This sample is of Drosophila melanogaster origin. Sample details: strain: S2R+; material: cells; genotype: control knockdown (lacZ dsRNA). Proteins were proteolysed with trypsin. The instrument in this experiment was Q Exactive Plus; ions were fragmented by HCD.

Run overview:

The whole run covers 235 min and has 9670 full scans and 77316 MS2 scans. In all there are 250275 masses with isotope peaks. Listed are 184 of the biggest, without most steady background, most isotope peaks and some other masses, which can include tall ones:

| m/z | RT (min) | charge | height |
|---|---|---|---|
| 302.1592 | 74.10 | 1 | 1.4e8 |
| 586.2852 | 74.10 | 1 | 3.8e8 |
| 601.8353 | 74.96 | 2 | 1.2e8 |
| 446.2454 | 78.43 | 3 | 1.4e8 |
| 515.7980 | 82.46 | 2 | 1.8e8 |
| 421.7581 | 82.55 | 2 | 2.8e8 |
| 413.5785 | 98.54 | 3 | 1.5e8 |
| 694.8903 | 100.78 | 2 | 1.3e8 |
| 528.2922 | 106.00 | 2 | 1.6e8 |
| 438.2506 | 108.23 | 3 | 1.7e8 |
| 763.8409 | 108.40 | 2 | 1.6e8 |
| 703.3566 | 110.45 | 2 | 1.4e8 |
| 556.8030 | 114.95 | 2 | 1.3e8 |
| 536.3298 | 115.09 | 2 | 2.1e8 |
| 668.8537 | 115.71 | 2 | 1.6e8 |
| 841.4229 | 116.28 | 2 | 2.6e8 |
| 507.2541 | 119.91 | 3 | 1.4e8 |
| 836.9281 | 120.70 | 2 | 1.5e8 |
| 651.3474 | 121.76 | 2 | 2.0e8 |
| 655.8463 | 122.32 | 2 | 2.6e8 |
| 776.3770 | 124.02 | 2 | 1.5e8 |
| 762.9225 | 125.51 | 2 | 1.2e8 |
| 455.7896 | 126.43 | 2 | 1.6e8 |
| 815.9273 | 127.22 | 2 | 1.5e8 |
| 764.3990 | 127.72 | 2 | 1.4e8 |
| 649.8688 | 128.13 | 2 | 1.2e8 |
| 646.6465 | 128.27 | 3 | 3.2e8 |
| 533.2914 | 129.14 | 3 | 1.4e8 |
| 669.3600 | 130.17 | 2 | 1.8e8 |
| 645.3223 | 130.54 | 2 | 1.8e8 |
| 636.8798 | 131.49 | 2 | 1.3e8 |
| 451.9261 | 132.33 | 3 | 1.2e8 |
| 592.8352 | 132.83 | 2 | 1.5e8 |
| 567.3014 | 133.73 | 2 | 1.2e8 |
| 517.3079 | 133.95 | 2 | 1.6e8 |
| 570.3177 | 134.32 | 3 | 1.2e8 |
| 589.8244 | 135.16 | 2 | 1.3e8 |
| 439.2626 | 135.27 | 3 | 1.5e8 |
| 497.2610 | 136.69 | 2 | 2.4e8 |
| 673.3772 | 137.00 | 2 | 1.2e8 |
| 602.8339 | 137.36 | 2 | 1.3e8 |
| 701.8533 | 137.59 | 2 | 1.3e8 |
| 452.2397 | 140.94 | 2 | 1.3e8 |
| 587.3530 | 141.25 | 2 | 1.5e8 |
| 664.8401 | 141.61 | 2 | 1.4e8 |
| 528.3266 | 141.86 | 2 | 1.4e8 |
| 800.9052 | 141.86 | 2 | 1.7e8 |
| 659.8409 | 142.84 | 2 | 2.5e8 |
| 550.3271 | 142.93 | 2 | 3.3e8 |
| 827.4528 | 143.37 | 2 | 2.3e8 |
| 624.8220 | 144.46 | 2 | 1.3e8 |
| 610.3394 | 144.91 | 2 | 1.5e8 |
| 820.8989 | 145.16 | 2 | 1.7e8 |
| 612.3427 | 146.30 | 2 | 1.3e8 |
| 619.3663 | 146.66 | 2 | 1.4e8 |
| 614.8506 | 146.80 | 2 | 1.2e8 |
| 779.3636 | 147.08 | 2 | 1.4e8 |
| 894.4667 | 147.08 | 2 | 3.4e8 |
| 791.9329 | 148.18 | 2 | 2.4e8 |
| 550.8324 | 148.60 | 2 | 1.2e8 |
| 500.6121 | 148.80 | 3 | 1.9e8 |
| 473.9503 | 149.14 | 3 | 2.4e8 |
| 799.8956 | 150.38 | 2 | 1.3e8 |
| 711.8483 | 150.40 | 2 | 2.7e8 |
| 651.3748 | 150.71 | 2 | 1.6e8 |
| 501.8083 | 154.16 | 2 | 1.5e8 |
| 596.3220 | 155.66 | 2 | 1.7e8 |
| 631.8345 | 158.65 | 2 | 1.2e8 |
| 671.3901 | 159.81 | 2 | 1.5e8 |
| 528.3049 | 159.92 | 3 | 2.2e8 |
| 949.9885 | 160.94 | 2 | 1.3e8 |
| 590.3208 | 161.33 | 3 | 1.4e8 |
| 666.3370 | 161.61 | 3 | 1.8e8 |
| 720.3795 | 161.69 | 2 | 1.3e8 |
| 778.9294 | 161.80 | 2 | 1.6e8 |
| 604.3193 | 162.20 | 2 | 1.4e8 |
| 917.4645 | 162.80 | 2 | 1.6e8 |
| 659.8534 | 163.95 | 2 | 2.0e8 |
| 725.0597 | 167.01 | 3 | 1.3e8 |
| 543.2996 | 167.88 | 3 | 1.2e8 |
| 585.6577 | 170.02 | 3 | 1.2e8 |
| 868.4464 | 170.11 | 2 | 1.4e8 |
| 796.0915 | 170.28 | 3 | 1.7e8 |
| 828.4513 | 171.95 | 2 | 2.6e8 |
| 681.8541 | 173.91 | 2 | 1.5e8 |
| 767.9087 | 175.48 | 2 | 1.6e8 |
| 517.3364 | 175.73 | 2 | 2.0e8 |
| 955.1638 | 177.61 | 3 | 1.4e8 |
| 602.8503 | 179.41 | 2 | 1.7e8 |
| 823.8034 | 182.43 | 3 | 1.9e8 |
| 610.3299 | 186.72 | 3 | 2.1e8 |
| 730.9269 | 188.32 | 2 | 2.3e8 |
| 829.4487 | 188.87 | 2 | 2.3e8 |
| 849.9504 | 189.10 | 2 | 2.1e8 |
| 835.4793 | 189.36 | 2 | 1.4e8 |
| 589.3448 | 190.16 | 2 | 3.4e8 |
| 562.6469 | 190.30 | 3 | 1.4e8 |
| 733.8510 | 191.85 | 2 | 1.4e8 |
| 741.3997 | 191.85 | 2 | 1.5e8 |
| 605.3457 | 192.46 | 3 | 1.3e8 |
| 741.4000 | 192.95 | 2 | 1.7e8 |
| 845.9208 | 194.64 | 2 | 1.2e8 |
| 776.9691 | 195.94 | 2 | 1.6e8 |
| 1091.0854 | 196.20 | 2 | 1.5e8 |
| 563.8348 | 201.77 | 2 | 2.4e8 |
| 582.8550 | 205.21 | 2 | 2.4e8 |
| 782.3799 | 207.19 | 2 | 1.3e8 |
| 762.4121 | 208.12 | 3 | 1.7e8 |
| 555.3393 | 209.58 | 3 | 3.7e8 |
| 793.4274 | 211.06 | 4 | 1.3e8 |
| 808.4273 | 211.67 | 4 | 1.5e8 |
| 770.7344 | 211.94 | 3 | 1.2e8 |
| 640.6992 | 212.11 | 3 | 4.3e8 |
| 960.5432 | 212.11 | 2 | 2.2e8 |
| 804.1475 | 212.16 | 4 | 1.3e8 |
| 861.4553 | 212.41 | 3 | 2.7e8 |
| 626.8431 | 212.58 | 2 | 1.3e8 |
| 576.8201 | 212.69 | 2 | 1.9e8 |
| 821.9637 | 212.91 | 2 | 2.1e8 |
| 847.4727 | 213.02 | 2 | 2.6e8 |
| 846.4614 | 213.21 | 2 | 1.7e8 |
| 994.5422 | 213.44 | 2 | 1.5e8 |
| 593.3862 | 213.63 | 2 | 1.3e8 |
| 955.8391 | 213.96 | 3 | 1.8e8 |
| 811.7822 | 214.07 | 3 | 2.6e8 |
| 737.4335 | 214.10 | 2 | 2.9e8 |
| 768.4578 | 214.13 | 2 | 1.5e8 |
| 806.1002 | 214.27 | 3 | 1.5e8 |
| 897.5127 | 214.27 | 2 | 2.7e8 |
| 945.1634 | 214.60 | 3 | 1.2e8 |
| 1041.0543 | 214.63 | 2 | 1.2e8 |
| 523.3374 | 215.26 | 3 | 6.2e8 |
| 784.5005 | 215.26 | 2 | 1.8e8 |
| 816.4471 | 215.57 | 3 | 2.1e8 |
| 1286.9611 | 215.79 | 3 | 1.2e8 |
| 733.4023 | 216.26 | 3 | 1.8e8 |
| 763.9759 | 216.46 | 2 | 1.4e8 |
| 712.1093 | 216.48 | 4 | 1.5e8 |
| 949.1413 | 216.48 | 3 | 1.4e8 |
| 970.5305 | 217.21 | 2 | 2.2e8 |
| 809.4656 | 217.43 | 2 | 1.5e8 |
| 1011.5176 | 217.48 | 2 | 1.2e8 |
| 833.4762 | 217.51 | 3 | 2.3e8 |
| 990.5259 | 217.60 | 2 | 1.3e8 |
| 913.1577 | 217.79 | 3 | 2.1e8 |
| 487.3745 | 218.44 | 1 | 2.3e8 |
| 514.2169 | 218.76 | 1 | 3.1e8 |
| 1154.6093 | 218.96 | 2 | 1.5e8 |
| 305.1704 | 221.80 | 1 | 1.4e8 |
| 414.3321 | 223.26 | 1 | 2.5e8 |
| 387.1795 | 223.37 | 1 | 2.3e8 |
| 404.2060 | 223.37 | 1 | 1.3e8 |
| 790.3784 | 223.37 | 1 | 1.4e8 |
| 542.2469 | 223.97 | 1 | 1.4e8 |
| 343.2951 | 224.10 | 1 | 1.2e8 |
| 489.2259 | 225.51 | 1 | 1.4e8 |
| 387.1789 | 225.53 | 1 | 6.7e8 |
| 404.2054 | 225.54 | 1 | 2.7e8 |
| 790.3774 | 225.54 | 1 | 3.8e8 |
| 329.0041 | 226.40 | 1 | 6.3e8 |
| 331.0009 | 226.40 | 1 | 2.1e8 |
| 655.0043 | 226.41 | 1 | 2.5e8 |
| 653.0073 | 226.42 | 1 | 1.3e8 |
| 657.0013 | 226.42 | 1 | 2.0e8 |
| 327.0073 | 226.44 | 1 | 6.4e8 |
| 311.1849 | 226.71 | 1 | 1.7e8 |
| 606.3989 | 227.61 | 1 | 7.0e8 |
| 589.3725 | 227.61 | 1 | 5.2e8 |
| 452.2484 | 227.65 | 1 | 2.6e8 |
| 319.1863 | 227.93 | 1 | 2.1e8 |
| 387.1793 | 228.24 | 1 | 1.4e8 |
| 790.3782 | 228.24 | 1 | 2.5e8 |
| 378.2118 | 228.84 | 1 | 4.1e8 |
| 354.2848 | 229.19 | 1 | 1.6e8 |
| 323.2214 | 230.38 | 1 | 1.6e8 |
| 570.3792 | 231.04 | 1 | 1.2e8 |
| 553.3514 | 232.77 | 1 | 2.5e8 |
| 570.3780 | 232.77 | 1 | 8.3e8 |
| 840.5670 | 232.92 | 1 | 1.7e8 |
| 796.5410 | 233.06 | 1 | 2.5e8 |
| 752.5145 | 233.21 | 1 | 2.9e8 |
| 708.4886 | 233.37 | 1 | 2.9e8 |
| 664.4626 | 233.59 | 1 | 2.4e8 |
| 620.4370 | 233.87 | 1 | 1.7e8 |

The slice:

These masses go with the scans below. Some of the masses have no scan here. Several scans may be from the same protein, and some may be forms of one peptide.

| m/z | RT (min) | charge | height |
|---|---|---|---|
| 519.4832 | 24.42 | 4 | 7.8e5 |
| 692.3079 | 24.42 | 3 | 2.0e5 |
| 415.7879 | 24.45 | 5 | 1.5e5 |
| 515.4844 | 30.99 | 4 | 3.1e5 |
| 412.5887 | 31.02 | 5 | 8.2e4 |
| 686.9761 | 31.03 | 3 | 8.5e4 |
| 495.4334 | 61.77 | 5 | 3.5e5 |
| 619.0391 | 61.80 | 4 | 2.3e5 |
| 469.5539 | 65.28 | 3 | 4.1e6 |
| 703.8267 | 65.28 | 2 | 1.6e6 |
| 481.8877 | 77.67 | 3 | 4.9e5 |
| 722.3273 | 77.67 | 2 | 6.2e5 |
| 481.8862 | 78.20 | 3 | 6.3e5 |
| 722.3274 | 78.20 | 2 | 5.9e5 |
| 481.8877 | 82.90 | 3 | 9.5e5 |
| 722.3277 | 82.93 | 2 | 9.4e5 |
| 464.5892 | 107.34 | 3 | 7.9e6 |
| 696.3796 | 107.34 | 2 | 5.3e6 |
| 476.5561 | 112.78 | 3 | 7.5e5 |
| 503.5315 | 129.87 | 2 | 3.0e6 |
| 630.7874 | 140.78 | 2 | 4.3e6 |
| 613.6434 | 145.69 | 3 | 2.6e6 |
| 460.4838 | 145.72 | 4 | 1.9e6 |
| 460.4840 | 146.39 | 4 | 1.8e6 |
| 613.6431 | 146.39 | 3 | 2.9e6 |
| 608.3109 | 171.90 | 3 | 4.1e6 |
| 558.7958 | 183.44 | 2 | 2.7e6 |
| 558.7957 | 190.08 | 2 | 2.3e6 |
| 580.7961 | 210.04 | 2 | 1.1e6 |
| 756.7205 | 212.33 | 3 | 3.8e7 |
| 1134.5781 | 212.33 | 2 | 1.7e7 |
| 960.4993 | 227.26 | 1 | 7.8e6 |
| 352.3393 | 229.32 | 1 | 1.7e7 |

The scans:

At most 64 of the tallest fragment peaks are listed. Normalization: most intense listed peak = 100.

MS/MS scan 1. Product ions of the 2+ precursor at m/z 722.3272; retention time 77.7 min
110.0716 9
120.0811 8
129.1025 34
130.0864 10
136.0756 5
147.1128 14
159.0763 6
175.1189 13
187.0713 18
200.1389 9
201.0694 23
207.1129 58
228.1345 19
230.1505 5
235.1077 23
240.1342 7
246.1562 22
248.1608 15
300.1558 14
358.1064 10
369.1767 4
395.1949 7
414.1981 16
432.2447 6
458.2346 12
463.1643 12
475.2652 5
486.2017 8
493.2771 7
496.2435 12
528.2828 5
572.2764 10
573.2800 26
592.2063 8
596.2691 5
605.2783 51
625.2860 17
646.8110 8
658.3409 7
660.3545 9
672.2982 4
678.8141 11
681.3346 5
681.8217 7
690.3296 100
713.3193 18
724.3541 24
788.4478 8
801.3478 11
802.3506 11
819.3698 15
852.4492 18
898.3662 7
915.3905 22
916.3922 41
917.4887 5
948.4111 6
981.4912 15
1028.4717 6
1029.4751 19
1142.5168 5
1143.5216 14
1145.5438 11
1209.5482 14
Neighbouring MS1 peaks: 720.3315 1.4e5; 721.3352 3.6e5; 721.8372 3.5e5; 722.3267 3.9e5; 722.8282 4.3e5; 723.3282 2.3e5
Candidate peptides:
1. SFC[+125.0477]EKVETM[+15.9949]TK	99%
From: FACT complex subunit spt16 (dre4, Q8IRG6)
Assignments:
- precursor-CH4SO++, 690.33
- a2+, 207.11
- y9++, 605.28
- y1-H2O+, 129.10
- y9-CH4SO++, 573.28
- y6+, 724.35
- b2+, 235.11
- precursor-H2O++, 713.32
- y7+, 852.45
- y5+, 625.29
- y2+, 248.16
- b6+, 819.37
- y8+, 981.49
- y9+, 1209.55
- y1+, 147.11
- y4+, 496.24
- b3+, 463.16
- b6-NH3+, 802.35
- y9-CH4SO+, 1145.54
- y10++, 678.81
- int. C[+125.0477]E, 358.11
- y1-NH3+, 130.09
- y6-CH4SO+, 660.35
- y10-CH4SO++, 646.81
- int. C[+125.0477]EK, 486.20
- immonium F, 120.08
- y7-CH4SO+, 788.45
- b4+, 592.21
- y3+, 395.19
- b7+, 948.41
- y4-CH4SO+, 432.24
- y8-CH4SO+, 917.49
- y2-H2O+, 230.15
- y9-H2O++, 596.27

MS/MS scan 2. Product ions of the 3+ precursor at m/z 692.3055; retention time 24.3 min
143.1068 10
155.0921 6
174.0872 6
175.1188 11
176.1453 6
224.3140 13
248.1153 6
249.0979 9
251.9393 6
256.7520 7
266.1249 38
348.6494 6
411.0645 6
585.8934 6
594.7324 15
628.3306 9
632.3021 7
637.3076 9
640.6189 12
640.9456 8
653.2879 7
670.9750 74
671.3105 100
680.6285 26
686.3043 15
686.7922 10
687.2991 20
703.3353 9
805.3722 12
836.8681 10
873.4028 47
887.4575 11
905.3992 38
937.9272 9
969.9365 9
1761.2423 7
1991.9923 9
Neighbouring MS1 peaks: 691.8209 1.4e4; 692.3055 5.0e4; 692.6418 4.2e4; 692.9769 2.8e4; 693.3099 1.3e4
Candidate peptides:
1. HQHM[+15.9949]HDRDDLAAEQAER	90%
From: FACT complex subunit spt16 (dre4, Q8IRG6)
Assignments:
- precursor-CH4SO+++ isotope, 671.31
- precursor-CH4SO+++, 670.98
- y15-CH4SO++, 873.40
- b2+, 266.12
- y15++, 905.40
- b9++, 594.73
- precursor-H2O+++, 686.30
- y1+, 175.12
- y8+, 887.46
- b11++, 686.79
- y14++, 836.87
- b2-NH3+, 249.10
- y11++, 637.31
- y6+, 703.34
- y5+, 632.30
- b2-H2O+, 248.12

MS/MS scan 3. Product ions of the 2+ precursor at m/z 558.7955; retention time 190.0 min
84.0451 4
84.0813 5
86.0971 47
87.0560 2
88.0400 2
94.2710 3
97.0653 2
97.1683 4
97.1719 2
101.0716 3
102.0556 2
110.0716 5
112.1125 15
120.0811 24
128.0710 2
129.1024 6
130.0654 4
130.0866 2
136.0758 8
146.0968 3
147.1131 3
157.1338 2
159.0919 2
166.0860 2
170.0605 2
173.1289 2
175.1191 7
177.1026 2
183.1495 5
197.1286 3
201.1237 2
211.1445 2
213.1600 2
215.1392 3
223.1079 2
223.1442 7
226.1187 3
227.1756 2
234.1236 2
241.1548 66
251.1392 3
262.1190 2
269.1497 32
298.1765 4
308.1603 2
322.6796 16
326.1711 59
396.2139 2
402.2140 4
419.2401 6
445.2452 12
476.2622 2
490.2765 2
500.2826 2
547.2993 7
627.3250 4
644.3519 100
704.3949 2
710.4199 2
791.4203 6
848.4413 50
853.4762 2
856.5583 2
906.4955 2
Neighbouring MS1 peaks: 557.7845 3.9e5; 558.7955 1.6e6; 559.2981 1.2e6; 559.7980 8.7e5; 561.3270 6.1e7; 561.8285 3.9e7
Candidate peptides:
1. [+26.0157]-ELGFPGAPFR	80%
From: FACT complex subunit spt16 (dre4, Q8IRG6), if the peptide is right
Assignments:
- y6+, 644.35
- a2+, 241.15
- b3+, 326.17
- y8+, 848.44
- immonium L/I, 86.10
- b2+, 269.15
- immonium F, 120.08
- y6++, 322.68
- y5+, 547.30
- y1+, 175.12
- y7+, 791.42
- y3+, 419.24
- y3-NH3+, 402.21
- a3+, 298.18
- immonium E-H2O, 84.05
- b2-H2O+, 251.14
- int. PGA, 226.12
- y7++, 396.21
- y4+, 490.28
- a1+, 128.07
- immonium E, 102.06
- b3-H2O+, 308.16

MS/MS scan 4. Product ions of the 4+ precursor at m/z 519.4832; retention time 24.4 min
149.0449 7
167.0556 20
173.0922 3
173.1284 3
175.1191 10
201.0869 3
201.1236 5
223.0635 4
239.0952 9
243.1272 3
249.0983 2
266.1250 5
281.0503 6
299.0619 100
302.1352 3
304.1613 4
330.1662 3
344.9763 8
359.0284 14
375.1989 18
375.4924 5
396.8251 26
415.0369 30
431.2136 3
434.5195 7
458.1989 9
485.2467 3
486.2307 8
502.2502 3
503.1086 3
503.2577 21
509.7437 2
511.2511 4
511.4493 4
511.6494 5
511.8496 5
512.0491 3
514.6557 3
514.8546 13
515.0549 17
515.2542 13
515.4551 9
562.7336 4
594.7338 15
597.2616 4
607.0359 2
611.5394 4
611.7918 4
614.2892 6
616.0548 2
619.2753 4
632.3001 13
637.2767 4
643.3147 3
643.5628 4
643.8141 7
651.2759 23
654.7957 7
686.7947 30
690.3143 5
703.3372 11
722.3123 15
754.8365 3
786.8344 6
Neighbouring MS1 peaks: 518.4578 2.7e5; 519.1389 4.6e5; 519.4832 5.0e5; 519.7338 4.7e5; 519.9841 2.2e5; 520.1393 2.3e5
Same neutral mass as scan 2, at another charge and at about the same time. The peaks in common include scan 2's b2+, b9++, b11++, y1+, y5+ and y6+.
Candidate peptides:
1. HQHM[+15.9949]HDRDDLAAEQAER	99%
From: FACT complex subunit spt16 (dre4, Q8IRG6)
Assignments:
- b11++, 686.79
- b9+++, 396.83
- b10++, 651.28
- y4+, 503.26
- y3+, 375.20
- b9++, 594.73
- b12++, 722.31
- y5+, 632.30
- y6+, 703.34
- y1+, 175.12
- b11+++, 458.20
- y4-NH3+, 486.23
- b10+++, 434.52
- b13++, 786.83
- y5-H2O+, 614.29
- b2+, 266.13
- y2+, 304.16
- y4-H2O+, 485.25
- y4-H2O++, 243.13
- y13-NH3++, 754.84
- b2-NH3+, 249.10

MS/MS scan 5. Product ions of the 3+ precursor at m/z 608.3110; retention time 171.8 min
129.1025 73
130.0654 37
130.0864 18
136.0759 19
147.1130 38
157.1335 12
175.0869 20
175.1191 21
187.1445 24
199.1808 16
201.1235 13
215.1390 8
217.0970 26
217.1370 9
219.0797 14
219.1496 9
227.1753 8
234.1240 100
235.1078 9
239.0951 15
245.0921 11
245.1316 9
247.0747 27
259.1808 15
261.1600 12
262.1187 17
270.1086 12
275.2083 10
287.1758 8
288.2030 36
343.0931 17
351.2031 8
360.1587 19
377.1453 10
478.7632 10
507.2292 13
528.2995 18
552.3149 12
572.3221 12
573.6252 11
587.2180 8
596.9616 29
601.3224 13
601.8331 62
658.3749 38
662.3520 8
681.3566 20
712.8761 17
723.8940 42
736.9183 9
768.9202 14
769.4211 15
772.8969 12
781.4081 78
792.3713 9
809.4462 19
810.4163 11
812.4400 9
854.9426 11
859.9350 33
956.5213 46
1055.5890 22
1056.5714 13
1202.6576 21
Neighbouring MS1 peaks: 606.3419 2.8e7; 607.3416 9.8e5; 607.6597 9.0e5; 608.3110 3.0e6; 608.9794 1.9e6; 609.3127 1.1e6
Candidate peptides:
1. NFDMIFVFKEYNKK	99%
From: FACT complex subunit spt16 (dre4, Q8IRG6)
Assignments:
- a2+, 234.12
- y12++, 781.41
- y1-H2O+, 129.10
- y9++, 601.83
- y7+, 956.52
- y11++, 723.89
- y10++, 658.37
- y1+, 147.11
- int. DM, 247.07
- y8+, 1055.59
- y9+, 1202.66
- y5+, 681.36
- int. DMI, 360.16
- immonium Y, 136.08
- y6+, 809.45
- y1-NH3+, 130.09
- y8++, 528.30
- b2+, 262.12
- int. DM-CO, 219.08
- int. FDMI, 507.23
- int. IF, 261.16
- y4+, 552.31
- y12-NH3++, 772.90
- y13++, 854.94
- b2-NH3+, 245.09
- b3+, 377.15
- y2+, 275.21
- y7++, 478.76
- int. MI-CO, 217.14
- int. MI, 245.13

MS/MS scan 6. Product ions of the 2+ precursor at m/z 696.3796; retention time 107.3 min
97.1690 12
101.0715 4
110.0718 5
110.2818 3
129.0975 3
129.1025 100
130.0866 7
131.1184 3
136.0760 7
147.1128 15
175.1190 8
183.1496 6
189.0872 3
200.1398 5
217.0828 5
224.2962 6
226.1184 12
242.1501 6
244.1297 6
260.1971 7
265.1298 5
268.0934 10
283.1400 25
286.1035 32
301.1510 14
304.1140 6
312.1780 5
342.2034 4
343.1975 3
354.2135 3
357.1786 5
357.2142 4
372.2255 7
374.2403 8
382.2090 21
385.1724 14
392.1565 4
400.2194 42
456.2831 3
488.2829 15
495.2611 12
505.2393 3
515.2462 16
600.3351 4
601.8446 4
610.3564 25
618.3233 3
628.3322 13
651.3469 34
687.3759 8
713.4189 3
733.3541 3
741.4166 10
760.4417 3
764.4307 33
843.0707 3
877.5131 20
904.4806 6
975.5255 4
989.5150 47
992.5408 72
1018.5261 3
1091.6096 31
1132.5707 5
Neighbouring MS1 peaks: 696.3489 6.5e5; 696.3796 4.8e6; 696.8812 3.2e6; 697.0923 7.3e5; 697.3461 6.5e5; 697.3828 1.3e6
Candidate peptides:
1. GDKVDILYNNIK	99%
From: FACT complex subunit spt16 (dre4, Q8IRG6)
Assignments:
- y1-H2O+, 129.10
- y8+, 992.54
- b4+, 400.22
- y5+, 651.35
- y6+, 764.43
- y9+, 1091.61
- y10++, 610.36
- b3-H2O+, 283.14
- b4-H2O+, 382.21
- y7+, 877.51
- b5+, 515.25
- y4+, 488.28
- y1+, 147.11
- b3+, 301.15
- b6+, 628.33
- b7+, 741.42
- y3+, 374.24
- precursor-H2O++, 687.38
- a4+, 372.23
- y2+, 260.20
- y1-NH3+, 130.09
- immonium Y, 136.08
- int. DK, 244.13
- b8+, 904.48
- b10+, 1132.57
- int. DIL, 342.20
- int. YNN, 392.16
- a6+, 600.34
- y3-NH3+, 357.21
- y10-NH3++, 601.84
- a7+, 713.42
- int. LYNN, 505.24
- b9+, 1018.53
- int. KVDI, 456.28
- int. DKV, 343.20

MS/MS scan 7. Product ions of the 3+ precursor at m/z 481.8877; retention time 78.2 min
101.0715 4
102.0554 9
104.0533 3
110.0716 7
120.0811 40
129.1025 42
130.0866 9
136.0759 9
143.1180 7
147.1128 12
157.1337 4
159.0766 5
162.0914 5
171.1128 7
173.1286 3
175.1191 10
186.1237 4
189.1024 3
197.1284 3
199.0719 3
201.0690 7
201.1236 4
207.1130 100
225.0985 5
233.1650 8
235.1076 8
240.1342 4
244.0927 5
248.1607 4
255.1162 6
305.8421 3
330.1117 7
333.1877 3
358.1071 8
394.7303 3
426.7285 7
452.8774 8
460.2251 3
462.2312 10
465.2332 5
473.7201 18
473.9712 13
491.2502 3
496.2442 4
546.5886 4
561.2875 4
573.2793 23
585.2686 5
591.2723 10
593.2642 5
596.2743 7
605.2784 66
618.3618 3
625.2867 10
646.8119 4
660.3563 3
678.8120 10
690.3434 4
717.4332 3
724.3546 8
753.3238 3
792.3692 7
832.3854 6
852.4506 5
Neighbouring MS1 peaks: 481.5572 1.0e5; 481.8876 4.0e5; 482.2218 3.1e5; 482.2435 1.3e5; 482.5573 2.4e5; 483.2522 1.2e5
Same neutral mass as scan 1, at another charge and at about the same time. Recurring here: that scan's y1+, y2+, y4+, y5+, y6+, y7+, y9++ and y10++.
Candidate peptides:
1. SFC[+125.0477]EKVETM[+15.9949]TK	99%
From: FACT complex subunit spt16 (dre4, Q8IRG6)
Assignments:
- a2+, 207.11
- y9++, 605.28
- y1-H2O+, 129.10
- immonium F, 120.08
- y9-CH4SO++, 573.28
- y1+, 147.11
- y10++, 678.81
- y5+, 625.29
- immonium E, 102.06
- y1-NH3+, 130.09
- int. C[+125.0477]E, 358.11
- b2+, 235.11
- y6+, 724.35
- y10+++, 452.88
- y7++, 426.73
- y9-H2O++, 596.27
- int. C[+125.0477]E-CO, 330.11
- int. C[+125.0477]EKV, 585.27
- y7+, 852.45
- y5-CH4SO+, 561.29
- y4+, 496.24
- y2+, 248.16
- y10-CH4SO++, 646.81
- y6-CH4SO+, 660.36
- immonium M, 104.05
- y7-CH4SO++, 394.73
- y8++, 491.25

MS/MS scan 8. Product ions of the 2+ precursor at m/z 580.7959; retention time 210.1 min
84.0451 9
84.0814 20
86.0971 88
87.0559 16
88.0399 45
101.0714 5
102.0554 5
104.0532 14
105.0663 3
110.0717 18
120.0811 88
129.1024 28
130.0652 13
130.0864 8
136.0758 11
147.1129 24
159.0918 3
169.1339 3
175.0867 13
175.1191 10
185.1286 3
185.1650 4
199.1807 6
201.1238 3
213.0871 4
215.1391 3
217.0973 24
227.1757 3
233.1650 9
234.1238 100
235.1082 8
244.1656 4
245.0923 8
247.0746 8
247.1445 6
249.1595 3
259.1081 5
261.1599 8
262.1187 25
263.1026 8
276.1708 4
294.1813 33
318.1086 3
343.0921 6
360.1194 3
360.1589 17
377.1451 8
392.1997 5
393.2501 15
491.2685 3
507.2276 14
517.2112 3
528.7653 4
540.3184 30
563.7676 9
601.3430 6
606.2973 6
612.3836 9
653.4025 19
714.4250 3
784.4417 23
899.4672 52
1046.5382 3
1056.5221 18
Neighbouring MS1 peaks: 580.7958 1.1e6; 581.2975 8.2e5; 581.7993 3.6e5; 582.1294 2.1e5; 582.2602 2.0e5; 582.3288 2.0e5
Against scan 5, the neutral mass is about 662.33 Da lighter. The peaks in common include scan 5's b2+, b3+ and y1+. Shifted by that mass: scan 5's y7+ to 294.18 (y2+ here), y8+ to 393.25 (y3+ here), y9+ to 540.32 (y4+ here).
Candidate peptides:
1. NFDMIFVFK	99%
From: FACT complex subunit spt16 (dre4, Q8IRG6)
Assignments:
- a2+, 234.12
- immonium F, 120.08
- immonium L/I, 86.10
- y7+, 899.47
- immonium D, 88.04
- y2+, 294.18
- y4+, 540.32
- y1-H2O+, 129.10
- b2+, 262.12
- y1+, 147.11
- y6+, 784.44
- immonium K-NH3, 84.08
- y5+, 653.40
- int. DMI, 360.16
- a1+, 87.06
- y3+, 393.25
- immonium M, 104.05
- int. FDMI, 507.23
- int. IF-CO, 233.17
- b2-NH3+, 245.09
- b3+, 377.15
- y1-NH3+, 130.09
- int. IF, 261.16
- int. FD-CO, 235.11
- int. FD, 263.10
- int. DM, 247.07
- int. FV, 247.14
- int. MIF, 392.20
- y2-H2O+, 276.17
- y8+, 1046.54
- int. MIFV, 491.27
- b3-NH3+, 360.12

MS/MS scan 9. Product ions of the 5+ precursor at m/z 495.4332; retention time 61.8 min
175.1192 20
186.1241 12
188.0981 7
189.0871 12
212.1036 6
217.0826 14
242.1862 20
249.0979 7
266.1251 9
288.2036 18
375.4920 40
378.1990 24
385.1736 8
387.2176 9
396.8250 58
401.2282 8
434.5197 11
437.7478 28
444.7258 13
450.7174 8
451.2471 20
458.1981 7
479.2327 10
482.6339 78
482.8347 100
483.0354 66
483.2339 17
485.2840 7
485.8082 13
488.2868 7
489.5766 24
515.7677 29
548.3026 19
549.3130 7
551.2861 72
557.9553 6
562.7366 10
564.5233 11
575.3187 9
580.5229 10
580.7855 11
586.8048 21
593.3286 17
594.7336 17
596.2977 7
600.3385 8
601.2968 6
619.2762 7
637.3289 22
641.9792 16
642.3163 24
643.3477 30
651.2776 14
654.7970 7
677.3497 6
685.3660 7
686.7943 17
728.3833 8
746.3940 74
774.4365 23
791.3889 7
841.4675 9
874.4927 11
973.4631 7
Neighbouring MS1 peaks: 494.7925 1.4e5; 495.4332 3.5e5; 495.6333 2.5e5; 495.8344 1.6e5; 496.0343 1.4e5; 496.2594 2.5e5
Against scan 4, the neutral mass is about 398.23 Da heavier. The peaks in common include that scan's b2+, b9++, b9+++, b10++, b10+++, b11++, b11+++ and y1+.
Candidate peptides:
1. HQHM[+15.9949]HDRDDLAAEQAERELR	99%
From: FACT complex subunit spt16 (dre4, Q8IRG6)
Assignments:
- precursor-CH4SO^5 isotope, 482.83
- precursor-CH4SO^5, 482.63
- y9++, 551.29
- precursor-CH4SO^5 2nd isotope, 483.04
- b9+++, 396.83
- y11++, 643.35
- y8++, 515.77
- y16+++ isotope, 642.32
- y10++, 586.80
- y7++, 451.25
- y1+, 175.12
- y2+, 288.20
- b9++, 594.73
- precursor-CH4SO^5 3rd isotope, 483.23
- b11++, 686.79
- y16+++, 641.98
- b10++, 651.28
- b10+++, 434.52
- y6++, 387.22
- b2+, 266.13
- b3-H2O+, 385.17
- y15+++, 596.30
- b11+++, 458.20
- y5-NH3+, 685.37
- b2-NH3+, 249.10
- y14+++, 557.96

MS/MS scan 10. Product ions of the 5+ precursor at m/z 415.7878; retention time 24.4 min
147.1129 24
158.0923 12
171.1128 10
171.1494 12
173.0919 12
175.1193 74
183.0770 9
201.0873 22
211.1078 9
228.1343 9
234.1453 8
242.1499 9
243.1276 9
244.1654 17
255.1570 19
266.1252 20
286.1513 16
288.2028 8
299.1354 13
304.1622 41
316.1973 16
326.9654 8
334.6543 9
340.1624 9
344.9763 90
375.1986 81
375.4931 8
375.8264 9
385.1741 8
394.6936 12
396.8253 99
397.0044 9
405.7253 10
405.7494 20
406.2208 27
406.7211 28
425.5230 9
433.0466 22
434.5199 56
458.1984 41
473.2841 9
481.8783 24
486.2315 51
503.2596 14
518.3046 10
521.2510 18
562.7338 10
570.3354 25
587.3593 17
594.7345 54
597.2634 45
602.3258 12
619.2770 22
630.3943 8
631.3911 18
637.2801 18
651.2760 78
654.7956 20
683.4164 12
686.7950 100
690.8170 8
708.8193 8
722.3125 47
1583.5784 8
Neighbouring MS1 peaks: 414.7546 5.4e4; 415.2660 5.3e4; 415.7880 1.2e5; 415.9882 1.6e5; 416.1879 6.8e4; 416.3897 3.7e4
The same neutral mass as scan 4, at another charge and at about the same time. Recurring here: scan 4's b10+++, b11++, b11+++, b12++, y1+, y2+, y3+ and y4+.
Candidate peptides:
1. HQHM[+15.9949]HDRDDLAAEQAER	99%
From: FACT complex subunit spt16 (dre4, Q8IRG6)
Assignments:
- b11++, 686.80
- b9+++, 396.83
- y3+, 375.20
- b10++, 651.28
- y1+, 175.12
- b10+++, 434.52
- b9++, 594.73
- y4-NH3+, 486.23
- b12++, 722.31
- y2+, 304.16
- b11+++, 458.20
- b12+++, 481.88
- int. AE, 201.09
- b2+, 266.13
- y2-H2O+, 286.15
- y4+, 503.26
- y1-NH3+, 158.09
- int. AE-CO, 173.09
- y4-H2O++, 243.13
- int. AE-H2O, 183.08
- b3-H2O+, 385.17

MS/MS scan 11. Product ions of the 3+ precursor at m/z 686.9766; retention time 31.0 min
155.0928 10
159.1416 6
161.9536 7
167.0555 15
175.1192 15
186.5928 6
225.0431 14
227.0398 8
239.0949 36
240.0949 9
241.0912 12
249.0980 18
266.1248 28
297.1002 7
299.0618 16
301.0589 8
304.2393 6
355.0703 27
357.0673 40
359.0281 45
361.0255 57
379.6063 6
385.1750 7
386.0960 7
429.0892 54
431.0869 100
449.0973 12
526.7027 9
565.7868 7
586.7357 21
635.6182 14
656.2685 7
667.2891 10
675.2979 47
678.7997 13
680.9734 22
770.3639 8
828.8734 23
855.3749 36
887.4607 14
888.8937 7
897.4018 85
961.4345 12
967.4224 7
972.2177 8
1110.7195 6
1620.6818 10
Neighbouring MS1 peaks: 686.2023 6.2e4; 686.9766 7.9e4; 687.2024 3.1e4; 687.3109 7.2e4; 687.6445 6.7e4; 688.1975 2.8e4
Against scan 2, the neutral mass is about 15.99 Da lighter. The peaks in common include scan 2's b2+, y1+ and y8+. Shifted by that mass, divided by the ion's charge: that scan's b9++ to 586.74, b11++ to 678.80, y14++ to 828.87, y15++ to 897.40.
Candidate peptides:
1. HQHMHDRDDLAAEQAER	90%
From: FACT complex subunit spt16 (dre4, Q8IRG6)
Assignments:
- y15++, 897.40
- b2+, 266.12
- y14++, 828.87
- precursor-H2O+++, 680.97
- b9++, 586.74
- b2-NH3+, 249.10
- y1+, 175.12
- y8+, 887.46
- b11++, 678.80
- y16++, 961.43
- y15-NH3++, 888.89
- b3-H2O+, 385.18

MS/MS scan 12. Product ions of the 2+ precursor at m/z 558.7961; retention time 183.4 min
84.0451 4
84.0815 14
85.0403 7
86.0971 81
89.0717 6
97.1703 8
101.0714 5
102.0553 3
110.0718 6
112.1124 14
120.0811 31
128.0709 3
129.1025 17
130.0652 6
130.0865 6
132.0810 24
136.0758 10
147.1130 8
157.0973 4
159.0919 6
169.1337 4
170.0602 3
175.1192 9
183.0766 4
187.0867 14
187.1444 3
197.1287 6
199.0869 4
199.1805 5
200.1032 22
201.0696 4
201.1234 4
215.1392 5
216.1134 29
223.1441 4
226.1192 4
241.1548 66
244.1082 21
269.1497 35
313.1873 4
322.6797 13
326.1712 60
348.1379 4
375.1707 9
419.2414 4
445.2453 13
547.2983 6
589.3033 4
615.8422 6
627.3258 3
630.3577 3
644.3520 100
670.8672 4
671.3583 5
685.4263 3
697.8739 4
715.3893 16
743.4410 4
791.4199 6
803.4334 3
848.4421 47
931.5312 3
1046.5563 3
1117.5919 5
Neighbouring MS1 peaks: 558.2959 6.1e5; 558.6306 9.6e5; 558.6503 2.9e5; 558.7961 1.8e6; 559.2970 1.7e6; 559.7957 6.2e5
Candidate peptides:
1. [+26.0157]-ELGFPGAPFR	85%
From: FACT complex subunit spt16 (dre4, Q8IRG6)
Assignments:
- y6+, 644.35
- immonium L/I, 86.10
- a2+, 241.15
- b3+, 326.17
- y8+, 848.44
- b2+, 269.15
- immonium F, 120.08
- y6++, 322.68
- y1+, 175.12
- y5+, 547.30
- y7+, 791.42
- immonium E-H2O, 84.05
- int. PGA, 226.12
- y3+, 419.24
- immonium E, 102.06
- a1+, 128.07

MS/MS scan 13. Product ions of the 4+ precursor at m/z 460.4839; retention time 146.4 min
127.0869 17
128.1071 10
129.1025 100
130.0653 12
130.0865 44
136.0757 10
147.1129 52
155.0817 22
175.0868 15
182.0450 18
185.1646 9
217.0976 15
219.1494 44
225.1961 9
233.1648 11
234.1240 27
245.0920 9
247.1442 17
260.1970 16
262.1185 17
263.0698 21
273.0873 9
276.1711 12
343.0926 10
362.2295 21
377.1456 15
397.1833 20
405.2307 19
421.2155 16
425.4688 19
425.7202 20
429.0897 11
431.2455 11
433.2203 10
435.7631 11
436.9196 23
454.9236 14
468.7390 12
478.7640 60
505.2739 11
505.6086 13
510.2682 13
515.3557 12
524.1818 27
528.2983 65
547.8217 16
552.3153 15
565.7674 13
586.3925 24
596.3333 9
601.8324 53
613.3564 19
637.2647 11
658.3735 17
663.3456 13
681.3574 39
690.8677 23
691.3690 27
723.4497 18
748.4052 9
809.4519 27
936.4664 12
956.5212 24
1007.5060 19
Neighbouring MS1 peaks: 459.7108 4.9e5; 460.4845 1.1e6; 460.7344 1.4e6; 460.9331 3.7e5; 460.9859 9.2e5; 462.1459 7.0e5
Relative to scan 5, the neutral mass is about 16.00 Da heavier. The peaks in common include scan 5's y4+, y5+, y6+, y7+, y7++, y8++, y9++ and y10++.
Candidate peptides:
1. NFDM[+15.9949]IFVFKEYNKK	99%
From: FACT complex subunit spt16 (dre4, Q8IRG6)
Assignments:
- y1-H2O+, 129.10
- y8++, 528.30
- y7++, 478.76
- y9++, 601.83
- y1+, 147.11
- y1-NH3+, 130.09
- int. FV-CO, 219.15
- y5+, 681.36
- a2+, 234.12
- b4+, 524.18
- y6+, 809.45
- y7+, 956.52
- int. DM[+15.9949], 263.07
- y6++, 405.23
- int. FV, 247.14
- b2+, 262.12
- y10++, 658.37
- b3+, 377.15
- y4+, 552.32
- y5-H2O+, 663.35
- int. FK, 276.17
- b5+, 637.26
- immonium Y, 136.08
- b2-NH3+, 245.09

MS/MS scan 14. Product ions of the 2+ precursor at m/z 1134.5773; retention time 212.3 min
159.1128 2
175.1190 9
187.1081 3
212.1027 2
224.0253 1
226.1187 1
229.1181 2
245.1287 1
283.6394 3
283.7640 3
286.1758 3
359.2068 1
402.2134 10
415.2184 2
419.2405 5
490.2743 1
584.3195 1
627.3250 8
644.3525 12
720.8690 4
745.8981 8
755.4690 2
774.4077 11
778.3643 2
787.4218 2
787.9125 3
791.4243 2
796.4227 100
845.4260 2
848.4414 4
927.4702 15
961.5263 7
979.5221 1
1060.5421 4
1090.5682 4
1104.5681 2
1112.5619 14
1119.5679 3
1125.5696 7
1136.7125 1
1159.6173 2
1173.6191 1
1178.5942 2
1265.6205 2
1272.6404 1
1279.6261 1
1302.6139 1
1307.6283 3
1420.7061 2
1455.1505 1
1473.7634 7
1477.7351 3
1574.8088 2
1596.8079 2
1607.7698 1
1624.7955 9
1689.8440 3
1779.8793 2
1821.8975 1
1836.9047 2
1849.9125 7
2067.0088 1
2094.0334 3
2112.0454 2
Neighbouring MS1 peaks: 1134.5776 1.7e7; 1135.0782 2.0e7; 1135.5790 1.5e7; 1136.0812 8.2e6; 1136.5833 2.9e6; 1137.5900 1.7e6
Against scan 12, the neutral mass is about 1151.56 Da heavier. The peaks in common include that scan's y1+, y3+, y6+, y7+ and y8+. Shifted by that mass: scan 12's b2+ to 1420.71 (b12+ here), b3+ to 1477.74 (b13+ here).
Candidate peptides:
1. SVVEFDTPFRELGFPGAPFR	99%
From: FACT complex subunit spt16 (dre4, Q8IRG6)
Assignments:
- y14++, 796.42
- y16++, 927.47
- y6+, 644.35
- y3-NH3+, 402.21
- y1+, 175.12
- b14+, 1624.80
- y13++, 745.90
- y6-NH3+, 627.33
- precursor-H2O++, 1125.57
- y13-NH3+, 1473.76
- b17+, 1849.91
- y9+, 961.53
- y3+, 419.24
- y8+, 848.44
- y10+, 1090.57
- b2+, 187.11
- b11+, 1307.63
- b13+, 1477.74
- b19+, 2094.03
- y14-NH3++, 787.91
- b3+, 286.18
- y15-NH3+, 1689.84
- b4+, 415.22
- a14+, 1596.81
- y16-NH3+, 1836.90
- y14-NH3+, 1574.81
- b10+, 1178.59
- int. VE, 229.12
- a2+, 159.11
- b12+, 1420.71
- y15-NH3++, 845.43
- y14-H2O++, 787.42
- y7+, 791.42
- b7+, 778.36
- y4+, 490.27
- b14-NH3+, 1607.77
- int. PF, 245.13
- a11+, 1279.63
- int. PGA, 226.12

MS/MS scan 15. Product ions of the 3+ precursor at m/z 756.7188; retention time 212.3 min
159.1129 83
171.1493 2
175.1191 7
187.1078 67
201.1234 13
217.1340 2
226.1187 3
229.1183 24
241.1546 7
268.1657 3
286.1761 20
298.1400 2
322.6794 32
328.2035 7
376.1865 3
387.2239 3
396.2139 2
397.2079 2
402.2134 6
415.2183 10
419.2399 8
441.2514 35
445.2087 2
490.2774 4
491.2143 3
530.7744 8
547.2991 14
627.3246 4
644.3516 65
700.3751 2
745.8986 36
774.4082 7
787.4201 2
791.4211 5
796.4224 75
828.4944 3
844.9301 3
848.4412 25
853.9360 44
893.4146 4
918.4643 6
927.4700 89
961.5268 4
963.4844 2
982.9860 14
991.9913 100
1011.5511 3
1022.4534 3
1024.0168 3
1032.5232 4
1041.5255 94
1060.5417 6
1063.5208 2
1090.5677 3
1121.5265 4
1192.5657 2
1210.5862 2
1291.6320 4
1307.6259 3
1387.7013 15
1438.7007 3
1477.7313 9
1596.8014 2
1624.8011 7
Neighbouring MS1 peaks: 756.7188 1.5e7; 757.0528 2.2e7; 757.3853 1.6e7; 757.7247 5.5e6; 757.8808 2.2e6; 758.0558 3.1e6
Same neutral mass as scan 14, in a different charge state and at about the same time. Recurring here: that scan's y6+, y7+, y8+, y9+, y10+, y13++, y14++ and y16++.
Candidate peptides:
1. SVVEFDTPFRELGFPGAPFR	99%
From: FACT complex subunit spt16 (dre4, Q8IRG6)
Assignments:
- y17++, 991.99
- y18++, 1041.53
- y16++, 927.47
- a2+, 159.11
- y14++, 796.42
- b2+, 187.11
- y6+, 644.35
- y15++, 853.94
- y13++, 745.90
- y6++, 322.68
- y8+, 848.44
- int. VE, 229.12
- b3+, 286.18
- y17-H2O++, 982.99
- y5+, 547.30
- int. VE-CO, 201.12
- b4+, 415.22
- b13+, 1477.73
- y3+, 419.24
- b14+, 1624.80
- y1+, 175.12
- y16-H2O++, 918.46
- y3-NH3+, 402.21
- y7+, 791.42
- y9+, 961.53
- y18-H2O++, 1032.52
- y6-NH3+, 627.32
- y4+, 490.28
- y15-H2O++, 844.93
- b11+, 1307.63
- a4+, 387.22
- y10+, 1090.57
- int. VEF, 376.19
- int. PGA, 226.12
- b3-H2O+, 268.17
- int. VEFD, 491.21
- a14+, 1596.80
- b4-H2O+, 397.21
- y7++, 396.21
- int. PFRELG, 700.38
- y14-H2O++, 787.42

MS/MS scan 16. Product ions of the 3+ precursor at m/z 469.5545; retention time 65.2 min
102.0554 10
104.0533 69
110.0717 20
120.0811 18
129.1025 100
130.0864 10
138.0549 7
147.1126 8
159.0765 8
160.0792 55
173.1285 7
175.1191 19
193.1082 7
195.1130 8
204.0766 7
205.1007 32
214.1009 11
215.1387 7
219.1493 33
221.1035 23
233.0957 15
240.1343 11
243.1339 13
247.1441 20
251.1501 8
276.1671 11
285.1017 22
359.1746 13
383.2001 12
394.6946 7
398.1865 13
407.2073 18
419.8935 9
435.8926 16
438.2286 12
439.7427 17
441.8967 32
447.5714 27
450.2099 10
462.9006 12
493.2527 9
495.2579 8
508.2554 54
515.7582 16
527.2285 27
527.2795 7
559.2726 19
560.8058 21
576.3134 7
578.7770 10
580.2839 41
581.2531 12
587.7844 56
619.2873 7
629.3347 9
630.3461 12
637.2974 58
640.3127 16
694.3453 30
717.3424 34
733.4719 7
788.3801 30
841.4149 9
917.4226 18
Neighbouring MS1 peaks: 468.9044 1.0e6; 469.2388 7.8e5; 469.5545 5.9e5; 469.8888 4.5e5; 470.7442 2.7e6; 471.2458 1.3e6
Candidate peptides:
1. MTGSLEAHSNGFR	99%
From: FACT complex subunit spt16 (dre4, Q8IRG6)
Assignments:
- immonium M, 104.05
- y11++, 587.78
- y5+, 580.28
- y6+, 717.34
- a2+, 205.10
- y7+, 788.38
- immonium H, 110.07
- y1+, 175.12
- y10++, 559.27
- y8+, 917.42
- immonium F, 120.08
- y9++, 515.76
- b2+, 233.10
- y6++, 359.17
- immonium E, 102.06
- y8-H2O++, 450.21
- y11-H2O++, 578.78
- y4+, 493.25
- y7++, 394.69
Apparently also in the isolation window: M[+15.9949]HLELKETMTR, charge 3, m/z 468.90; its peaks: y2+ 276.17, b2+ 285.10, b3+ 398.19, y3+ 407.21, y4+ 508.26, b4+ 527.23, y5+ 637.30, b5+ 640.31

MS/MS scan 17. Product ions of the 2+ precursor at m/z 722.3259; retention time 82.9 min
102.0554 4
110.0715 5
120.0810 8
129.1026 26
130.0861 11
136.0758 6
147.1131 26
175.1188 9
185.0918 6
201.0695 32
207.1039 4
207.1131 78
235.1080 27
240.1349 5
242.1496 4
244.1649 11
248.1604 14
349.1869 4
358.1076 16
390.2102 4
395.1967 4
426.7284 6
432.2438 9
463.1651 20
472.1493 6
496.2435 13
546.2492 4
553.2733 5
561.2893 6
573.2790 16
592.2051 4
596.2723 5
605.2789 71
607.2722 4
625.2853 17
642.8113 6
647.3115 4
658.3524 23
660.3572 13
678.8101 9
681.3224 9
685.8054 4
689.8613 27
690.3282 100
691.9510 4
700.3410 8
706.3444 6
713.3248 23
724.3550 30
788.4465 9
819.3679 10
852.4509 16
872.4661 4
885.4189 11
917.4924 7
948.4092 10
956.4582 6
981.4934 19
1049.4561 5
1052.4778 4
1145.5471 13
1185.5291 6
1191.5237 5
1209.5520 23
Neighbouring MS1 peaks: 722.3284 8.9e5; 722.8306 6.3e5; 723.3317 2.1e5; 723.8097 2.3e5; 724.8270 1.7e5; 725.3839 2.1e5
Same precursor as scan 1, but 5 min later. Shared peaks include scan 1's y4+, y5+, y6+, y7+, y8+, y9+, y9++ and y10++.
Candidate peptides:
1. SFC[+125.0477]EKVETM[+15.9949]TK	99%
From: FACT complex subunit spt16 (dre4, Q8IRG6)
Assignments:
- precursor-CH4SO++, 690.33
- a2+, 207.11
- y9++, 605.28
- y6+, 724.36
- b2+, 235.11
- y1-H2O+, 129.10
- y1+, 147.11
- precursor-H2O++, 713.32
- y9+, 1209.55
- b3+, 463.17
- y8+, 981.49
- y5+, 625.29
- y7+, 852.45
- y9-CH4SO++, 573.28
- int. C[+125.0477]E, 358.11
- y2+, 248.16
- y6-CH4SO+, 660.36
- y4+, 496.24
- y9-CH4SO+, 1145.55
- y1-NH3+, 130.09
- b7+, 948.41
- b6+, 819.37
- y10++, 678.81
- y4-CH4SO+, 432.24
- y7-CH4SO+, 788.45
- immonium F, 120.08
- y8-CH4SO+, 917.49
- y5-CH4SO+, 561.29
- y7++, 426.73
- y6-H2O+, 706.34
- y9-H2O++, 596.27
- b8+, 1049.46
- y5-H2O+, 607.27
- immonium E, 102.06
- b4+, 592.21
- y3+, 395.20
Apparently also in the isolation window: EMNDAGQFYTNR, charge 2, m/z 723.31; its peaks: y1+ 175.12, y3+ 390.21, y4+ 553.27, y5+ 700.34, y7+ 885.42, y8+ 956.46, y10+ 1185.53

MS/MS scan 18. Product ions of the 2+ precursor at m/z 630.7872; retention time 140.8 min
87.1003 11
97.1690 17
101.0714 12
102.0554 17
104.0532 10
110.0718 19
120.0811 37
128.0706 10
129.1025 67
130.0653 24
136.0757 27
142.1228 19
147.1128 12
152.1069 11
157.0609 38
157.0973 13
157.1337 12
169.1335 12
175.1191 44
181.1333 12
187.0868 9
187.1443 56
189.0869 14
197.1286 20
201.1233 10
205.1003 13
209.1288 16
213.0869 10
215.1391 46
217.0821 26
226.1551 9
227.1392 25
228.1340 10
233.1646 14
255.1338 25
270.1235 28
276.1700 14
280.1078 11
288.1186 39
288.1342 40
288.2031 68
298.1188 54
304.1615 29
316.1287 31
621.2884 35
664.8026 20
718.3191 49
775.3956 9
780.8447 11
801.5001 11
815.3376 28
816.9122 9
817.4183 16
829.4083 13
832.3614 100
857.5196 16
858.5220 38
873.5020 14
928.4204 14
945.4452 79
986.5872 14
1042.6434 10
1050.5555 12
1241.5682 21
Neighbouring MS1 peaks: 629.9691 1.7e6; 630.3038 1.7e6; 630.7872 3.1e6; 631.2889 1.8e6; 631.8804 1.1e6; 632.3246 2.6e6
Candidate peptides:
1. EWLNSC[+125.0477]DIR	99%
From: FACT complex subunit spt16 (dre4, Q8IRG6)
Assignments:
- y6+, 832.36
- y7+, 945.45
- y2+, 288.20
- b2-H2O+, 298.12
- y5+, 718.32
- y1+, 175.12
- a2+, 288.13
- b2+, 316.13
- y6-NH3+, 815.34
- a1+, 102.06
- y7-NH3+, 928.42

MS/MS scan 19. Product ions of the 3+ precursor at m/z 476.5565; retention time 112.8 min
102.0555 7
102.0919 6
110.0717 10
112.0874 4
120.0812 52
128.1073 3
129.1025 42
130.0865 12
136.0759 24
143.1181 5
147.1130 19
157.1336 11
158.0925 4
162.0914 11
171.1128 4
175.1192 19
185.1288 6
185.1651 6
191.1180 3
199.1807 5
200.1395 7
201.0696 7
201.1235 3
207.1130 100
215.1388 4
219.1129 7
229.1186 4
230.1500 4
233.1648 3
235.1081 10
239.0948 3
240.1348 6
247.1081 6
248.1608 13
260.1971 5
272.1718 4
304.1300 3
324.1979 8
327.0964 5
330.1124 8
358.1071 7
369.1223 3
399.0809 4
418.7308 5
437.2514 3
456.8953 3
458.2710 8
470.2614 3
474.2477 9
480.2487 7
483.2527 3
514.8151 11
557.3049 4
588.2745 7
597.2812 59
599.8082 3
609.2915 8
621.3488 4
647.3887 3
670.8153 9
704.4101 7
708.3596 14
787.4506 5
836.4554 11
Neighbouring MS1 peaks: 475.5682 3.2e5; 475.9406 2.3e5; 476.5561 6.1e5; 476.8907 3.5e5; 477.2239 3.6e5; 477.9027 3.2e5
Against scan 17, the neutral mass is about 15.99 Da lighter. The peaks in common include that scan's b2+, y1+ and y2+. Moved by the same mass, divided by the ion's charge: scan 17's y4+ to 480.25, y5+ to 609.29, y6+ to 708.36, y7+ to 836.46, y7++ to 418.73.
Candidate peptides:
1. SFC[+125.0477]EKVETMTK	99%
From: FACT complex subunit spt16 (dre4, Q8IRG6)
Assignments:
- a2+, 207.11
- y9++, 597.28
- immonium F, 120.08
- y1-H2O+, 129.10
- y1+, 147.11
- y6+, 708.36
- y2+, 248.16
- y1-NH3+, 130.09
- y7+, 836.46
- b2+, 235.11
- y8-H2O++, 474.25
- y10++, 670.82
- y5+, 609.29
- int. C[+125.0477]E-CO, 330.11
- immonium E, 102.06
- y9-H2O++, 588.27
- y4+, 480.25
- int. C[+125.0477]E, 358.11
- y7++, 418.73
- y2-H2O+, 230.15
- int. VE, 229.12
- int. VE-CO, 201.12
- y8++, 483.25

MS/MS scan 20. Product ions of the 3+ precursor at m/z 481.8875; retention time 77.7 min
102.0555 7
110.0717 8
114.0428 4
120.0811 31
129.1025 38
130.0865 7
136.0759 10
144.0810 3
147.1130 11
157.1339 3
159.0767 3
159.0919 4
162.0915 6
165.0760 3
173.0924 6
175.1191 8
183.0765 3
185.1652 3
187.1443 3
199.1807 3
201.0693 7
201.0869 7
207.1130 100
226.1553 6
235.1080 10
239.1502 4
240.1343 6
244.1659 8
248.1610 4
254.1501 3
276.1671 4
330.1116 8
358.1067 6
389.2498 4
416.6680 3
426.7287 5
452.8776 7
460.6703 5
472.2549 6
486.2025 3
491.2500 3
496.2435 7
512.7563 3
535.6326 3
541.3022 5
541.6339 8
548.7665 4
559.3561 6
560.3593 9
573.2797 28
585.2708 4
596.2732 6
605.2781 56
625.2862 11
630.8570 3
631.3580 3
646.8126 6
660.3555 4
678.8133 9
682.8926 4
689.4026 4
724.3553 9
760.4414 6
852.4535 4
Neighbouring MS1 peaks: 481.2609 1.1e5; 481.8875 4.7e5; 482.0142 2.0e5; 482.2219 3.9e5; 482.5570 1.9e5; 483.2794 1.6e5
Same precursor as scan 7. Recurring here: that scan's y5+, y6+, y7+, y7++, y8++, y9++, y10++ and y10+++.
Candidate peptides:
1. SFC[+125.0477]EKVETM[+15.9949]TK	99%
From: FACT complex subunit spt16 (dre4, Q8IRG6)
Assignments:
- a2+, 207.11
- y9++, 605.28
- y1-H2O+, 129.10
- immonium F, 120.08
- y9-CH4SO++, 573.28
- y1+, 147.11
- y5+, 625.29
- b2+, 235.11
- y10++, 678.81
- y6+, 724.36
- int. C[+125.0477]E-CO, 330.11
- y10+++, 452.88
- immonium E, 102.06
- y1-NH3+, 130.09
- y4+, 496.24
- int. C[+125.0477]E, 358.11
- y9-H2O++, 596.27
- y10-CH4SO++, 646.81
- y7++, 426.73
- y7+, 852.45
- y6-CH4SO+, 660.36
- y2+, 248.16
- int. C[+125.0477]EKV, 585.27
- y8++, 491.25
- int. C[+125.0477]EK, 486.20

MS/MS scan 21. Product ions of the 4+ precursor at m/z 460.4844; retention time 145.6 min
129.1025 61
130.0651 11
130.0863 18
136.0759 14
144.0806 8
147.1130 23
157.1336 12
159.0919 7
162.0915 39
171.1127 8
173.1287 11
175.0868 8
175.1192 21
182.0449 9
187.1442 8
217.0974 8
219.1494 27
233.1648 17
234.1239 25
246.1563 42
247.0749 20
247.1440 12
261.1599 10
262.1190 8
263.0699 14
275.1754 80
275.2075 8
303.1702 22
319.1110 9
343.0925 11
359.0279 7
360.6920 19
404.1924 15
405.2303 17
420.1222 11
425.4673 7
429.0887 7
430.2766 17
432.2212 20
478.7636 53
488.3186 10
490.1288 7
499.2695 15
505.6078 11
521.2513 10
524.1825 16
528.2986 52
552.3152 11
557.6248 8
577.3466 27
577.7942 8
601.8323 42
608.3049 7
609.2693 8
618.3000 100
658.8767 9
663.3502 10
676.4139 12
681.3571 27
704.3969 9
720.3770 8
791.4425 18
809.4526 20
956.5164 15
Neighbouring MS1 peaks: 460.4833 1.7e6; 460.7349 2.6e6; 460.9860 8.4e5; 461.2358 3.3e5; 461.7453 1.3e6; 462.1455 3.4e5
The same precursor as scan 13. The peaks in common include that scan's y4+, y5+, y6+, y6++, y7+, y7++, y8++ and y9++.
Candidate peptides:
1. NFDM[+15.9949]IFVFKEYNKK	99%
From: FACT complex subunit spt16 (dre4, Q8IRG6)
Assignments:
- y1-H2O+, 129.10
- y7++, 478.76
- y8++, 528.30
- y9++, 601.83
- y5+, 681.36
- a2+, 234.12
- y1+, 147.11
- y6+, 809.45
- y1-NH3+, 130.09
- y6-H2O+, 791.44
- y6++, 405.23
- b4+, 524.18
- y7+, 956.52
- immonium Y, 136.08
- y4+, 552.32
- y5-H2O+, 663.35
- b2+, 262.12
- y2+, 275.21

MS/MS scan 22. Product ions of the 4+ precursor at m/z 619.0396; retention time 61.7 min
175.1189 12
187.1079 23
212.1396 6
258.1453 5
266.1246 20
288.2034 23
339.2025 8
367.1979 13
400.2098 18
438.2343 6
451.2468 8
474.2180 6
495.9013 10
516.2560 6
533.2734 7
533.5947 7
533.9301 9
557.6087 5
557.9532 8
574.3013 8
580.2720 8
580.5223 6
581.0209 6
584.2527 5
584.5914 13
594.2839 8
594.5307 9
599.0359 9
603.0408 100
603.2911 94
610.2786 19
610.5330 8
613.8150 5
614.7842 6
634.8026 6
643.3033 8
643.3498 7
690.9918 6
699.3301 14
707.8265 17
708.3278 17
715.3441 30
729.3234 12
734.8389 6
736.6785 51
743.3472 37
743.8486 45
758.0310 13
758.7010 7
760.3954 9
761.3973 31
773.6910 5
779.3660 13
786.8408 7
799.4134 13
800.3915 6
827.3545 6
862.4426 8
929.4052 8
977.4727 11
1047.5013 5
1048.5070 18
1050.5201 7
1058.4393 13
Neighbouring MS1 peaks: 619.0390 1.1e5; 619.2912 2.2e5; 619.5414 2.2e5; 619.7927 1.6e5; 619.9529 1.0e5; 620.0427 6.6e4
Same neutral mass as scan 9, at another charge and at about the same time. The peaks in common include that scan's b2+, y1+, y2+, y7++, y11++ and y14+++.
Candidate peptides:
1. HQHM[+15.9949]HDRDDLAAEQAERELR	90%
From: FACT complex subunit spt16 (dre4, Q8IRG6)
Assignments:
- precursor-CH4SO++++, 603.04
- precursor-CH4SO++++ isotope, 603.29
- y18+++, 736.68
- y2+, 288.20
- b2+, 266.12
- y19+++, 779.37
- y1+, 175.12
- b18+++, 729.32
- y7++, 451.25
- y14+++, 557.95
- y11++, 643.35
- b13++, 786.84
- precursor-NH3++++, 614.78
- y17+++, 690.99

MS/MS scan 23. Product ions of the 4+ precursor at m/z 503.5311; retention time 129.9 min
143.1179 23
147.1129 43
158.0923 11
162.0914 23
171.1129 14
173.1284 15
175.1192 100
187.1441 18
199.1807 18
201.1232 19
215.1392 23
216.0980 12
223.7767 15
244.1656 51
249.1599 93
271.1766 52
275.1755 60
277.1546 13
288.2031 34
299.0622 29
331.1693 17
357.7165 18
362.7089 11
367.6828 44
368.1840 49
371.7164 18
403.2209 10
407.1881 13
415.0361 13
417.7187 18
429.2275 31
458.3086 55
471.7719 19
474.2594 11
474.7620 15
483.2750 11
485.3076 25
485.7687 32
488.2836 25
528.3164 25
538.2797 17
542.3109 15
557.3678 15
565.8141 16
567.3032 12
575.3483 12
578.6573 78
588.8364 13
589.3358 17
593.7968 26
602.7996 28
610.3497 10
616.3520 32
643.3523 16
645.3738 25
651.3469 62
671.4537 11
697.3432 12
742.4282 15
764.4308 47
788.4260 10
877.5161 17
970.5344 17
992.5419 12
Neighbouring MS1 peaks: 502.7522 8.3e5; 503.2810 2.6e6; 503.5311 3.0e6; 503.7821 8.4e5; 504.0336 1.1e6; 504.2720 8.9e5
Candidate peptides:
1. YISVRGDKVDILYNNIK selected as M+1	99%
From: FACT complex subunit spt16 (dre4, Q8IRG6)
Assignments:
- a2+, 249.16
- y15+++, 578.66
- y5+, 651.35
- y6+, 764.43
- y1+, 147.11
- y16+++, 616.35
- y4+, 488.28
- y7+, 877.52
- b2+, 277.15
- y8+, 992.54
- b10++, 567.30

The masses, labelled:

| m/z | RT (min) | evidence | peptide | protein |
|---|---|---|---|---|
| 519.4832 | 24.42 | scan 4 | HQHM[+15.9949]HDRDDLAAEQAER | dre4 |
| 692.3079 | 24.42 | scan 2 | HQHM[+15.9949]HDRDDLAAEQAER | dre4 |
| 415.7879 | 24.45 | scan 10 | HQHM[+15.9949]HDRDDLAAEQAER | dre4 |
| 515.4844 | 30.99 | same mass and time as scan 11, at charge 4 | HQHMHDRDDLAAEQAER | dre4 |
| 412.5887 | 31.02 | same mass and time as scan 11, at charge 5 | HQHMHDRDDLAAEQAER | dre4 |
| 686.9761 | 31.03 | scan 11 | HQHMHDRDDLAAEQAER | dre4 |
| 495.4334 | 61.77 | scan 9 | HQHM[+15.9949]HDRDDLAAEQAERELR | dre4 |
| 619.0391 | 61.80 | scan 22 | HQHM[+15.9949]HDRDDLAAEQAERELR | dre4 |
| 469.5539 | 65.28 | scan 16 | MTGSLEAHSNGFR | dre4 |
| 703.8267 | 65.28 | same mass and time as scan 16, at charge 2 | MTGSLEAHSNGFR | dre4 |
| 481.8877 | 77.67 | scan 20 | SFC[+125.0477]EKVETM[+15.9949]TK | dre4 |
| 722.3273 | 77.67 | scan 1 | SFC[+125.0477]EKVETM[+15.9949]TK | dre4 |
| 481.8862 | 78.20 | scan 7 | SFC[+125.0477]EKVETM[+15.9949]TK | dre4 |
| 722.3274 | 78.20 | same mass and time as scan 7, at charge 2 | SFC[+125.0477]EKVETM[+15.9949]TK | dre4 |
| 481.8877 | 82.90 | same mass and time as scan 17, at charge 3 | SFC[+125.0477]EKVETM[+15.9949]TK | dre4 |
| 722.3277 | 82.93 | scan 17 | SFC[+125.0477]EKVETM[+15.9949]TK | dre4 |
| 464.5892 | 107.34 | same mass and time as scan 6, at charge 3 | GDKVDILYNNIK | dre4 |
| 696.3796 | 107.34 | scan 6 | GDKVDILYNNIK | dre4 |
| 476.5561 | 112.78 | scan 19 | SFC[+125.0477]EKVETMTK | dre4 |
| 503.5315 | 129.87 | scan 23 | YISVRGDKVDILYNNIK selected as M+1 | dre4 |
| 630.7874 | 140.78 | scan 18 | EWLNSC[+125.0477]DIR | dre4 |
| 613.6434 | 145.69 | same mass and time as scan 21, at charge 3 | NFDM[+15.9949]IFVFKEYNKK | dre4 |
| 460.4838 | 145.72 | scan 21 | NFDM[+15.9949]IFVFKEYNKK | dre4 |
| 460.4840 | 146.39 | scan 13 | NFDM[+15.9949]IFVFKEYNKK | dre4 |
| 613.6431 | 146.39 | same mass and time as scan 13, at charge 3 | NFDM[+15.9949]IFVFKEYNKK | dre4 |
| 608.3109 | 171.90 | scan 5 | NFDMIFVFKEYNKK | dre4 |
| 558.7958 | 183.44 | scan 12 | [+26.0157]-ELGFPGAPFR | dre4 |
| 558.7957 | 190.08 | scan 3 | [+26.0157]-ELGFPGAPFR (uncertain) | dre4, if the peptide is right |
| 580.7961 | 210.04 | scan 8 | NFDMIFVFK | dre4 |
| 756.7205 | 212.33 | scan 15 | SVVEFDTPFRELGFPGAPFR | dre4 |
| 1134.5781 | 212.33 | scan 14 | SVVEFDTPFRELGFPGAPFR | dre4 |
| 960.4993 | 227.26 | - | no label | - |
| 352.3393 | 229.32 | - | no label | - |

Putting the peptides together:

- Scans 1, 2, 4, 5, 6, 7, 8, 9, 10, 11, 12, 13, 14, 15, 16, 17, 18, 19, 20, 21, 22 and 23: 11 peptides of FACT complex subunit spt16 (dre4, Q8IRG6). These scans cover residues 682-711, 760-779, 788-818, 860-873 and 890-898 of its 1083 residues. Scan 3 may belong here too.